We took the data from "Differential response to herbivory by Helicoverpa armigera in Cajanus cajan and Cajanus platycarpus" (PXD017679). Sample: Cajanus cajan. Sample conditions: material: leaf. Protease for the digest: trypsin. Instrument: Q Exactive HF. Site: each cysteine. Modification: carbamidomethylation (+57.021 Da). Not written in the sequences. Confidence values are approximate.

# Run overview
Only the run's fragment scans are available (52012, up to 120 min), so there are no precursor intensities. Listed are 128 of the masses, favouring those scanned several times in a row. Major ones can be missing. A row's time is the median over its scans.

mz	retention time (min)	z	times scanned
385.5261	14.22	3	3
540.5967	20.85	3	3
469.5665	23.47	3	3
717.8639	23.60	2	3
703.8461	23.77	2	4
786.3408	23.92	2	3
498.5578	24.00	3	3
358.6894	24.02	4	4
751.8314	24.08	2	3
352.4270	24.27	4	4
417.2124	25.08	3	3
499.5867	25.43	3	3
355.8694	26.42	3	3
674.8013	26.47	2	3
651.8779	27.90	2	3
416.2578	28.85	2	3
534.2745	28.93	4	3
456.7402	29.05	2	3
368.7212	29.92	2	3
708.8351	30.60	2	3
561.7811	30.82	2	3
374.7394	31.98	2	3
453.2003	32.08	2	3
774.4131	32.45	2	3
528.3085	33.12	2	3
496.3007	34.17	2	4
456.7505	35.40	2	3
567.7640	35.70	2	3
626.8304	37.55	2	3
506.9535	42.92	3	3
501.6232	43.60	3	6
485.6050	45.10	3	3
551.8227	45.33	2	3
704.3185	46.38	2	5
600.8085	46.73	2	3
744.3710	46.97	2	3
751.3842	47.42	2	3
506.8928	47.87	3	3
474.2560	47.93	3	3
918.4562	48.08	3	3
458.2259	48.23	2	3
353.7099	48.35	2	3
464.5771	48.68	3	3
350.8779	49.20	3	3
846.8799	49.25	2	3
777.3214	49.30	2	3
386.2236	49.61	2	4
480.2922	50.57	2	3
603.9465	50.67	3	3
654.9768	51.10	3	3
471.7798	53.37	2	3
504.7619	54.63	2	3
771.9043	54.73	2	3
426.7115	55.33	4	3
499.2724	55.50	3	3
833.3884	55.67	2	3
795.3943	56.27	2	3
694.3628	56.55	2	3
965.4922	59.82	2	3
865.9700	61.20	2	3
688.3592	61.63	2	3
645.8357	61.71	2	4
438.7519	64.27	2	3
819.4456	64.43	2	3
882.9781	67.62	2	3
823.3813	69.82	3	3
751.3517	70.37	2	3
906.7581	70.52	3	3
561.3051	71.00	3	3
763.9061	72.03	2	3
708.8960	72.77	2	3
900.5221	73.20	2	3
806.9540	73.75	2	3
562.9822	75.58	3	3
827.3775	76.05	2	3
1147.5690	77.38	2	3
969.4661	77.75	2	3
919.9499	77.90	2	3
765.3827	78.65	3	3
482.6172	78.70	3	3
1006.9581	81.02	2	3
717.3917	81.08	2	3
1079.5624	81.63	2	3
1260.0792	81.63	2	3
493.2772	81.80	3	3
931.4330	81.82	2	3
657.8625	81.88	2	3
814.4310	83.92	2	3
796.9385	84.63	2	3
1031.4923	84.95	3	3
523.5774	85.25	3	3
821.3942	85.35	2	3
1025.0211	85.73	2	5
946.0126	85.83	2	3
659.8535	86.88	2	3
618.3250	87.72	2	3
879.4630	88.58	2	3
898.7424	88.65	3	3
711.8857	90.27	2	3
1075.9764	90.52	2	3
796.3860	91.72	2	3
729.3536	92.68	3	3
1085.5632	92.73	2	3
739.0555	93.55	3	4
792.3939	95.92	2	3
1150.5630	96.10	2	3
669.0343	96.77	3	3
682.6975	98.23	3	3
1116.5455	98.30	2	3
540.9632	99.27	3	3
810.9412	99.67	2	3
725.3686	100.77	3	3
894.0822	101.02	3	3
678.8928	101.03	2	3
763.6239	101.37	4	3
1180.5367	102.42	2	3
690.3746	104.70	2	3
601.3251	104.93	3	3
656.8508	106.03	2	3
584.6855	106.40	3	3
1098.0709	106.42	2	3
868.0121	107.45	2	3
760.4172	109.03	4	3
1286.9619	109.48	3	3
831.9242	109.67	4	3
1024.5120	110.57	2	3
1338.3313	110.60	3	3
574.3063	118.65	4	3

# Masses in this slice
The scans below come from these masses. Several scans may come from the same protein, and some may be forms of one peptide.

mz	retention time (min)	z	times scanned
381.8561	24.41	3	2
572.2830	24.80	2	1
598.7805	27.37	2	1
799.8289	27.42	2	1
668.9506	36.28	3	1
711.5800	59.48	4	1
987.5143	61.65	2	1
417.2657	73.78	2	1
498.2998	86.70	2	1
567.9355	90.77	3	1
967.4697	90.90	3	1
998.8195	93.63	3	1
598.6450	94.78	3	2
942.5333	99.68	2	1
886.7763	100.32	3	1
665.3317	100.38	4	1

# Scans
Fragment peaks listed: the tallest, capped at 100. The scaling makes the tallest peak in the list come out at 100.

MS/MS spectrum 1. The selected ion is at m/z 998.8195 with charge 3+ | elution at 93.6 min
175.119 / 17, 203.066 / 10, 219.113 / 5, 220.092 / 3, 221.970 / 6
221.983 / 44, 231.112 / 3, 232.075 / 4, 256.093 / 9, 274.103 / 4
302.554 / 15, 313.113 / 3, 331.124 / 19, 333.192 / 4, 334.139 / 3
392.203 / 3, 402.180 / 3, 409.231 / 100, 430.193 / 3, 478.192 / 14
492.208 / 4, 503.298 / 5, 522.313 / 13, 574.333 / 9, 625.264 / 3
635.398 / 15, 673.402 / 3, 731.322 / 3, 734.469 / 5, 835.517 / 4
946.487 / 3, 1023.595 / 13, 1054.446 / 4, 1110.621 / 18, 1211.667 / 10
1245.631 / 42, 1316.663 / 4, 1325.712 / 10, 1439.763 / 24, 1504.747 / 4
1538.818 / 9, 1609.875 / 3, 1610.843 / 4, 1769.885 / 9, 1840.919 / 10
Interpreted peaks: none made
First choice: unknown
Seems to contain ions of: DSAFASTAPMAASDVAGIWK, charge 2, m/z 998.48; its peaks: 203.066 [b2], 274.103 [b3], 333.192 [y2], 492.208 [b5], 503.298 [y4], 574.333 [y5], 673.402 [y6], 1245.631 [y12], 1316.663 [y13], 1504.747 [y15]

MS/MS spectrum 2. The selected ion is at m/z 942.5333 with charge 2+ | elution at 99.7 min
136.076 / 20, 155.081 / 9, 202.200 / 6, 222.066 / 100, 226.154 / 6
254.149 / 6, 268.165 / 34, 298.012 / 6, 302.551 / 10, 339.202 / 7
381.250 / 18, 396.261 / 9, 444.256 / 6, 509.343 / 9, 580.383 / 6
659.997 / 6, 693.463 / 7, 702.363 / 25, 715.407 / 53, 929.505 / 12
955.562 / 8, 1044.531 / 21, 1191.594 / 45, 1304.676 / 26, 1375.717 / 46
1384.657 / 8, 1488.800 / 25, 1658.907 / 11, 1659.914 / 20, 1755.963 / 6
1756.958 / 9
Interpreted peaks: 155.081 [PG internal], 226.154 [b2], 268.165 [PGL internal], 381.250 [PGLI internal], 396.261 [b4], 444.256 [y4], 509.343 [b5], 580.383 [b6], 693.463 [b7], 715.407 [y7], 929.505 [y9], 955.562 [b9], 1044.531 [y10], 1191.594 [y11], 1304.676 [y12], 1375.717 [y13], 1488.800 [y14], 1658.907 [y16], 1659.914 [y16 13C], 1755.963 [y17], 1756.958 [y17 13C]
First choice: KPGLIALFDVDGTLTAPR
How sure: firm
From: Phosphomannomutase (KK1_019007, A0A151TBI5)

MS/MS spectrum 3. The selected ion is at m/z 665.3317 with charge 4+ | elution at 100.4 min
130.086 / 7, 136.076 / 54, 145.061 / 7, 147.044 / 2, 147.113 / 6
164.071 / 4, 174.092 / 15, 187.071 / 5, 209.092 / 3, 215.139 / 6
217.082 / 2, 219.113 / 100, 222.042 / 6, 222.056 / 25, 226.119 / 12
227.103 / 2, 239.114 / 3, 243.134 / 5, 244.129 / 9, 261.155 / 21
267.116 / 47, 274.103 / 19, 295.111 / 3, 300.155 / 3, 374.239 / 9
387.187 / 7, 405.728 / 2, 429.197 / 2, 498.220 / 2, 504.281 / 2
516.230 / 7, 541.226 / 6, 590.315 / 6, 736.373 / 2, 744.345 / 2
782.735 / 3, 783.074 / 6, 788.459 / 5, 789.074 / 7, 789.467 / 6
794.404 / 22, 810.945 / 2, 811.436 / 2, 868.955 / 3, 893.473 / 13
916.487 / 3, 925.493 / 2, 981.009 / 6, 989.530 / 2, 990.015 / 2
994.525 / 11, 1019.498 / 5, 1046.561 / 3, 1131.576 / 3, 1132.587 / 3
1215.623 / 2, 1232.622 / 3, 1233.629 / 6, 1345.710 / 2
Interpreted peaks: 130.086 [y1-NH3], 136.076 [imm(Y)], 145.061 [SG internal], 147.113 [y1], 187.071 [GE internal], 215.139 [IT internal], 217.082 [SE internal], 239.114 [TH internal], 243.134 [EL internal], 244.129 [y2-NH3], 261.155 [y2], 267.116 [a2], 274.103 [SGE internal], 295.111 [b2], 300.155 [GEL internal], 374.239 [y3], 387.187 [SGEL internal], 429.197 [GELE internal], 504.281 [LDKF internal], 590.315 [y5], 794.404 [y7], 810.945 [y14(2+)], 893.473 [y8], 916.487 [y16-NH3(2+)], 981.009 [y17-NH3(2+)], 994.525 [y9], 1131.576 [y10], 1132.587 [y10 13C], 1232.622 [y11], 1345.710 [y12]
First choice: YMSGELELDKFITHTVGFSEINK
How sure: firm
From: Alcohol dehydrogenase 1 (KK1_009135, A0A151TSB7)

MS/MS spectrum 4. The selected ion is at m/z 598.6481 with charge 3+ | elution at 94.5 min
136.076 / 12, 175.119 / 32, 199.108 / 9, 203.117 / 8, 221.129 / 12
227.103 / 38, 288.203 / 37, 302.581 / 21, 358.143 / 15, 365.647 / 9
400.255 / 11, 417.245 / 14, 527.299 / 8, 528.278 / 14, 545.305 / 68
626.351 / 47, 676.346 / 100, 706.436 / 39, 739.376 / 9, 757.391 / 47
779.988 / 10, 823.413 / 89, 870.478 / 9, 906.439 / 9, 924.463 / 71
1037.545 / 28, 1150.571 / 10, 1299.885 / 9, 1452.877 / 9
Interpreted peaks: 175.119 [y1], 199.108 [TP internal], 227.103 [PE internal], 288.203 [y2], 358.143 [PEM internal], 400.255 [b4], 417.245 [y3], 527.299 [y4-H2O], 528.278 [y4-NH3], 545.305 [y4], 626.351 [b6], 676.346 [y5], 739.376 [b7-H2O], 757.391 [b7], 823.413 [y6], 870.478 [b8], 924.463 [y7], 1037.545 [y8], 1150.571 [y9-H2O]
First choice: KVATPEMLTFMQELR
How sure: firm
From: Phosphomannomutase (KK1_019007, A0A151TBI5)

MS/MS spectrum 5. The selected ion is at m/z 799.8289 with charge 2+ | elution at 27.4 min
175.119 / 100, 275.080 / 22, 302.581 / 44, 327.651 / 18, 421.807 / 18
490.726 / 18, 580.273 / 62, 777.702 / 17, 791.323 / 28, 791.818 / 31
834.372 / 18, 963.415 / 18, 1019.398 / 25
Interpreted peaks: 175.119 [y1], 275.080 [b2], 490.726 [y7(2+)], 580.273 [y4], 791.323 [parent-NH3(2+)], 791.818 [parent-NH3(2+) 13C], 834.372 [y6-NH3], 963.415 [y7-NH3], 1019.398 [b8]
First choice: NCSQEERDEFER
How sure: good
From: Phosphomannomutase (KK1_019007, A0A151TBI5)

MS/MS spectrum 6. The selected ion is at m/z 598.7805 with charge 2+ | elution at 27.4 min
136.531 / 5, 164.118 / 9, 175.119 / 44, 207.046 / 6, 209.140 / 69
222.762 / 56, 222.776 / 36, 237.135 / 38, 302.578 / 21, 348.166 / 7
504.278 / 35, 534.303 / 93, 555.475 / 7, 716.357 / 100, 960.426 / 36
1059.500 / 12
Interpreted peaks: 175.119 [y1], 209.140 [a2], 237.135 [b2], 348.166 [b3-H2O], 504.278 [y4], 716.357 [y6], 960.426 [y8], 1059.500 [y9]
First choice: HVEDPDTIDR
How sure: firm
From: NADH dehydrogenase [ubiquinone] 1 beta subcomplex subunit 9 (KK1_019550, A0A151TD23)

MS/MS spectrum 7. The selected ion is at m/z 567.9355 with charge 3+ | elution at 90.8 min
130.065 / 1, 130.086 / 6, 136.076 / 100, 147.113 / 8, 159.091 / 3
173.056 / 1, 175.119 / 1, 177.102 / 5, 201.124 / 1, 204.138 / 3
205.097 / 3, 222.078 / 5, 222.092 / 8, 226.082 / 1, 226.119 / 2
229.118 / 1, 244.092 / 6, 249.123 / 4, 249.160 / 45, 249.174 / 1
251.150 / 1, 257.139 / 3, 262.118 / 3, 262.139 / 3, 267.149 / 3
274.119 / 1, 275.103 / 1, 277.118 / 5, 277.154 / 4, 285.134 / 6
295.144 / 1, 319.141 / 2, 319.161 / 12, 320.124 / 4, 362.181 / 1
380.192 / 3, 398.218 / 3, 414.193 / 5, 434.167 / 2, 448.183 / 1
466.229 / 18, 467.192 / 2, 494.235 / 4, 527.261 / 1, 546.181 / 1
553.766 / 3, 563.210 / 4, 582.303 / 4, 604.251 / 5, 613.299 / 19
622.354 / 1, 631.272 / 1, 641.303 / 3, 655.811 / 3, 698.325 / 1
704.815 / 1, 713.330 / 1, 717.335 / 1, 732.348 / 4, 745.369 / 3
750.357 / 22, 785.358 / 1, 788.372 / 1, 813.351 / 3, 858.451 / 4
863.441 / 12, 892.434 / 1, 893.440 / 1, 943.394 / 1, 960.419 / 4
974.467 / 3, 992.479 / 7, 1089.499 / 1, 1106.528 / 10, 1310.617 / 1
Interpreted peaks: 130.086 [y1-NH3], 136.076 [imm(Y)], 147.113 [y1], 173.056 [DG internal], 177.102 [GF-CO internal], 201.124 [LD-CO internal], 205.097 [GF internal], 226.082 [NE-H2O internal], 229.118 [LD internal], 244.092 [NE internal], 249.160 [a2], 251.150 [IH internal], 257.139 [HF-CO internal], 262.118 [FN internal], 262.139 [y2], 267.149 [FF-CO internal], 277.154 [b2], 285.134 [HF internal], 295.144 [FF internal], 319.141 [GFN internal], 319.161 [y3], 320.124 [DGF internal], 362.181 [EIH-H2O internal], 380.192 [EIH internal], 398.218 [IHF internal], 434.167 [DGFN internal], 448.183 [GFNE internal], 466.229 [y4], 467.192 [FFGD internal], 494.235 [NEIH internal], 527.261 [EIHF internal], 553.766 [y9(2+)], 613.299 [y5], 655.811 [y11(2+)], 704.815 [y12-NH3(2+)], 713.330 [y12(2+)], 732.348 [y6-H2O], 750.357 [y6], 863.441 [y7], 974.467 [y8-H2O], 992.479 [y8], 1089.499 [b9], 1106.528 [y9], 1310.617 [y11]
First choice: YLDGFNEIHFFGDK
How sure: firm
From: Phosphomannomutase (KK1_019007, A0A151TBI5)

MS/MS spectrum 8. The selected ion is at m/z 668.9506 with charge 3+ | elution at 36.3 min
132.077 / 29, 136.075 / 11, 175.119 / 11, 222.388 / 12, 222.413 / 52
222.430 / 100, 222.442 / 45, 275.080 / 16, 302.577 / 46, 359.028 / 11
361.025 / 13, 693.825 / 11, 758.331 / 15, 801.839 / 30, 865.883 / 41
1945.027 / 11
Interpreted peaks: 136.075 [imm(Y)], 275.080 [b2], 693.825 [y10(2+)], 758.331 [y11(2+)], 865.883 [y13(2+)]
First choice: NCSQEERDEFERYDK
How sure: tentative
From: Phosphomannomutase (KK1_019007, A0A151TBI5), if the peptide is right

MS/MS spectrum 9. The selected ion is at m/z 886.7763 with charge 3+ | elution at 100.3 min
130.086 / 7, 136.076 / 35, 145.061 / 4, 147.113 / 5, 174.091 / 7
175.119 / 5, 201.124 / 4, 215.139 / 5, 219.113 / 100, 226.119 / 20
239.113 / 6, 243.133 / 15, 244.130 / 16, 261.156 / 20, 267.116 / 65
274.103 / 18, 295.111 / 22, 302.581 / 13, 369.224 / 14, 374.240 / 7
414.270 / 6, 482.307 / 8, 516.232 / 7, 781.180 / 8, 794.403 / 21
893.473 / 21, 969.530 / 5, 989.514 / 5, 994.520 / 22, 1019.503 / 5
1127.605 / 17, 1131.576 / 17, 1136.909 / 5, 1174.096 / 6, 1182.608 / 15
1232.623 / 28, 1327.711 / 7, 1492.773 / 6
Same neutral mass as scan 3, at another charge and at about the same time. The peaks in common include scan 3's y1, y2, y3, y7, y8, y9, y10 and y11.
Interpreted peaks: 130.086 [y1-NH3], 136.076 [imm(Y)], 145.061 [SG internal], 147.113 [y1], 201.124 [TV internal], 215.139 [IT internal], 239.113 [TH internal], 243.133 [EL internal], 244.130 [y2-NH3], 261.156 [y2], 267.116 [a2], 274.103 [SGE internal], 295.111 [b2], 374.240 [y3], 794.403 [y7], 893.473 [y8], 989.514 [y17(2+)], 994.520 [y9], 1131.576 [y10], 1174.096 [y21-NH3(2+)], 1182.608 [y21(2+)], 1232.623 [y11], 1327.711 [y12-H2O], 1492.773 [y13]
First choice: YMSGELELDKFITHTVGFSEINK
How sure: firm
From: Alcohol dehydrogenase 1 (KK1_009135, A0A151TSB7)

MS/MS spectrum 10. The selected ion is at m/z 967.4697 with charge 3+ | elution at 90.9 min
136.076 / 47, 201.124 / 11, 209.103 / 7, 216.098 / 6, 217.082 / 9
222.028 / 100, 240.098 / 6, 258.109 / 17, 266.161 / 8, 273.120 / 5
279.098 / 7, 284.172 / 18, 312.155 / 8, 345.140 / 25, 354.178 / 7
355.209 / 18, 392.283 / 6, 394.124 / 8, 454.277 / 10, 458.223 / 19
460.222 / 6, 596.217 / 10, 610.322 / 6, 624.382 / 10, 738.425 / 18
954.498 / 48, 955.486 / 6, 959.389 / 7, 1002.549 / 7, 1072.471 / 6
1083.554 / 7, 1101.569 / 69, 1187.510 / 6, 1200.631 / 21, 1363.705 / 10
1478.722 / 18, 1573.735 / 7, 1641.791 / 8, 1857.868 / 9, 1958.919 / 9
Interpreted peaks: 136.076 [imm(Y)], 201.124 [b2], 209.103 [AH internal], 216.098 [NT internal], 217.082 [SE internal], 240.098 [EQ-H2O internal], 258.109 [EQ internal], 266.161 [y2-H2O], 273.120 [GNT internal], 279.098 [DY internal], 284.172 [y2], 312.155 [b3-H2O], 345.140 [SEQ internal], 355.209 [y3], 394.124 [DYD internal], 454.277 [y4], 458.223 [b4], 610.322 [b6-H2O], 624.382 [y6], 738.425 [y7], 954.498 [y9], 1083.554 [y10-H2O], 1101.569 [y10], 1200.631 [y11], 1363.705 [y12], 1478.722 [y13], 1641.791 [y14], 1857.868 [y16], 1958.919 [y17]
First choice: ISEQLGNTVTTDYDYVFSENGLVAHK
How sure: firm
From: Phosphomannomutase (KK1_019007, A0A151TBI5)

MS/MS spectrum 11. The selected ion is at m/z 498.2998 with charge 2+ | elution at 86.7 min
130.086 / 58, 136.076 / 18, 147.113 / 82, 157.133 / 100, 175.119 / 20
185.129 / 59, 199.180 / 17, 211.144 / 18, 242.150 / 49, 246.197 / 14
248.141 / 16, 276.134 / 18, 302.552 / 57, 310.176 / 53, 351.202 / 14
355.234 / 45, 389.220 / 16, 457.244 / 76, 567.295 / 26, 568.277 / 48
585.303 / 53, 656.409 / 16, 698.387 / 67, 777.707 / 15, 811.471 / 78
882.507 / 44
Interpreted peaks: none made
First choice: no confident match

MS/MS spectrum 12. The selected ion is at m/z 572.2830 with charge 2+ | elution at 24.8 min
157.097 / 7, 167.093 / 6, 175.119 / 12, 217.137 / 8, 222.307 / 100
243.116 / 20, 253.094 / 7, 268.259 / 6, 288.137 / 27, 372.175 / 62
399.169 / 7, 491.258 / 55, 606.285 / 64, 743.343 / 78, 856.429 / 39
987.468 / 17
Interpreted peaks: 157.097 [b2], 175.119 [y1], 253.094 [HD internal], 288.137 [b3], 372.175 [y6(2+)], 491.258 [y4], 606.285 [y5], 743.343 [y6], 856.429 [y7], 987.468 [y8]
First choice: GVMIHDSQTR
How sure: firm
From: Alcohol dehydrogenase 1 (KK1_009135, A0A151TSB7)

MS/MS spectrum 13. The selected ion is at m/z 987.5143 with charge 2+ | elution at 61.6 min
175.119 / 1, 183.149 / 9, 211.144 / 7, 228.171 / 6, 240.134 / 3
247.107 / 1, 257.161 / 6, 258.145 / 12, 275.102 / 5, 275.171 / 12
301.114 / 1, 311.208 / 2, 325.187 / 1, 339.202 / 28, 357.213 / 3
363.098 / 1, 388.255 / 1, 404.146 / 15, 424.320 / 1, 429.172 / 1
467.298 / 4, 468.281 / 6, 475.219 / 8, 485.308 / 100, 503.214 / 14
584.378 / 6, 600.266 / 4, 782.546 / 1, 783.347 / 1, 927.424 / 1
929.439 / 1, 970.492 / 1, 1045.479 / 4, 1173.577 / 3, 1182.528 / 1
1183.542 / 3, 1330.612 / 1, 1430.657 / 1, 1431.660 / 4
Interpreted peaks: none made
First choice: unknown

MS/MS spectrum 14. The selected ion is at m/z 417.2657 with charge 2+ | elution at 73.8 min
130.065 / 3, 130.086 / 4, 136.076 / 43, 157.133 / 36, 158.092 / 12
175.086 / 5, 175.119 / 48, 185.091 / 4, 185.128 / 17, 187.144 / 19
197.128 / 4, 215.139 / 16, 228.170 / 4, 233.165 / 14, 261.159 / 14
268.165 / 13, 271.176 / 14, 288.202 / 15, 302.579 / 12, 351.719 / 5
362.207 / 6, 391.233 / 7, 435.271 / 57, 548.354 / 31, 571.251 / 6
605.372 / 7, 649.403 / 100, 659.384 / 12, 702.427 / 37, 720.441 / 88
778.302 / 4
Interpreted peaks: 157.133 [a2], 158.092 [y1-NH3], 175.119 [y1], 185.128 [b2], 187.144 [TL-CO internal], 197.128 [TL-H2O internal], 215.139 [TL internal], 233.165 [LF-CO internal], 261.159 [LF internal], 268.165 [b3-H2O], 271.176 [y2-NH3], 288.202 [y2], 351.719 [y6-H2O(2+)], 362.207 [TLF internal], 435.271 [y3], 548.354 [y4], 649.403 [y5], 702.427 [y6-H2O], 720.441 [y6]
First choice: LATLFLR
How sure: firm
From: Anthocyanidin 5,3-O-glucosyltransferase (KK1_045231, A0A151QU72)

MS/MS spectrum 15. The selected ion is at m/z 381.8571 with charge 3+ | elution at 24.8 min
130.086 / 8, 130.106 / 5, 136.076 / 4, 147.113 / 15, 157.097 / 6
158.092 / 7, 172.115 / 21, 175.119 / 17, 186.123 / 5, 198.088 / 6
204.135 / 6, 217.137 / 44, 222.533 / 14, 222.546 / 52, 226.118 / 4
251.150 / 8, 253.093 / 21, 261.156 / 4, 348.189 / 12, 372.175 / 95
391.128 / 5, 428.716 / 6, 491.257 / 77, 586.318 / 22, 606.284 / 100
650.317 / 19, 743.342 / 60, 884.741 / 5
The same neutral mass as scan 12, in a different charge state and at about the same time. The peaks in common include that scan's b2, y1, y4, y5, y6 and y6(2+).
Interpreted peaks: 157.097 [b2], 158.092 [y1-NH3], 175.119 [y1], 251.150 [IH internal], 253.093 [HD internal], 372.175 [y6(2+)], 428.716 [y7(2+)], 491.257 [y4], 606.284 [y5], 743.342 [y6]
First choice: GVMIHDSQTR
How sure: firm
From: Alcohol dehydrogenase 1 (KK1_009135, A0A151TSB7)

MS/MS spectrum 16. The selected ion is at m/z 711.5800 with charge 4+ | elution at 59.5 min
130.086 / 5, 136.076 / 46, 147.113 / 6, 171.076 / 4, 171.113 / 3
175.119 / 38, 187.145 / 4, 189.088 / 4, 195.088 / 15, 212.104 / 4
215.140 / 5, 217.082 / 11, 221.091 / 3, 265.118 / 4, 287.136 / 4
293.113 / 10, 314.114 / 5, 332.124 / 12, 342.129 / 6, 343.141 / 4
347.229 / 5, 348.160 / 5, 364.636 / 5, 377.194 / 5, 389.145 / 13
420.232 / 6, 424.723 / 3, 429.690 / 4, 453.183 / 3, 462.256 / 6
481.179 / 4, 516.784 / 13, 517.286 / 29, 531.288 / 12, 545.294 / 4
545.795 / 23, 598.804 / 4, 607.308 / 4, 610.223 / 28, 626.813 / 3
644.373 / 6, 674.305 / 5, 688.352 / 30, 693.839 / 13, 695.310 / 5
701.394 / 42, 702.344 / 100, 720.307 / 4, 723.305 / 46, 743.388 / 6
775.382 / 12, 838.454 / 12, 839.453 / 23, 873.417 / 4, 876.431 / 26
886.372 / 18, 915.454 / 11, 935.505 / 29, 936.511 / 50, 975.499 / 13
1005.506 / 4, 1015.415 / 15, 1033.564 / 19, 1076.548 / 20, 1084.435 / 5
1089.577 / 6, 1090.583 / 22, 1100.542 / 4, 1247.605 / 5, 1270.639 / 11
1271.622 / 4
Interpreted peaks: 130.086 [y1-NH3], 136.076 [imm(Y)], 147.113 [y1], 342.129 [PED internal], 347.229 [y3], 453.183 [a5], 462.256 [y4], 481.179 [b5], 607.308 [y11(2+)], 610.223 [b6], 626.813 [y12-H2O(2+)], 688.352 [y6], 695.310 [a7], 723.305 [b7], 775.382 [y7], 876.431 [y8], 886.372 [b8], 975.499 [y9], 1015.415 [b9], 1076.548 [y10], 1084.435 [b10-H2O], 1270.639 [y12]
First choice: GGNDHEIYESEQTIGHTVTSPEDTVK
How sure: firm
From: Phosphomannomutase (KK1_019007, A0A151TBI5)

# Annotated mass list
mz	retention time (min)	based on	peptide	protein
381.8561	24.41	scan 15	GVMIHDSQTR	Alcohol dehydrogenase 1 (A0A151TSB7)
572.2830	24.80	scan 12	GVMIHDSQTR	Alcohol dehydrogenase 1 (A0A151TSB7)
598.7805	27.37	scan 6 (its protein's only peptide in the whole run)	HVEDPDTIDR	NADH dehydrogenase [ubiquinone] 1 beta subcomplex subunit 9 (A0A151TD23) (rests on one peptide)
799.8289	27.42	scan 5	NCSQEERDEFER	Phosphomannomutase (A0A151TBI5)
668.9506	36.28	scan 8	NCSQEERDEFERYDK (uncertain)	Phosphomannomutase (A0A151TBI5), if the peptide is right
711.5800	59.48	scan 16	GGNDHEIYESEQTIGHTVTSPEDTVK	Phosphomannomutase (A0A151TBI5)
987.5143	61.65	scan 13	unknown	-
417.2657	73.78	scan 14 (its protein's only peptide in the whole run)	LATLFLR	Anthocyanidin 5,3-O-glucosyltransferase (A0A151QU72) (rests on one peptide)
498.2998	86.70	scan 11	unknown	-
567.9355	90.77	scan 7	YLDGFNEIHFFGDK	Phosphomannomutase (A0A151TBI5)
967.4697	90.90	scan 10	ISEQLGNTVTTDYDYVFSENGLVAHK	Phosphomannomutase (A0A151TBI5)
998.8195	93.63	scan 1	unknown	-
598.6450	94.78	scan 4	KVATPEMLTFMQELR	Phosphomannomutase (A0A151TBI5)
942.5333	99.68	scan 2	KPGLIALFDVDGTLTAPR	Phosphomannomutase (A0A151TBI5)
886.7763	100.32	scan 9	YMSGELELDKFITHTVGFSEINK	Alcohol dehydrogenase 1 (A0A151TSB7)
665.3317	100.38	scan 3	YMSGELELDKFITHTVGFSEINK	Alcohol dehydrogenase 1 (A0A151TSB7)

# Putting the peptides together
- Scans 2, 4, 5, 7, 10 and 16: 6 peptides of Phosphomannomutase (KK1_019007, A0A151TBI5). These scans cover residues 5-37, 53-78, 136-147, 196-209 and 213-238 of its 247 residues. Scan 8 may belong here too.
- Scans 3, 9, 12 and 15: 2 peptides of Alcohol dehydrogenase 1 (KK1_009135, A0A151TSB7). These scans cover residues 124-133 and 357-379 of its 398 residues.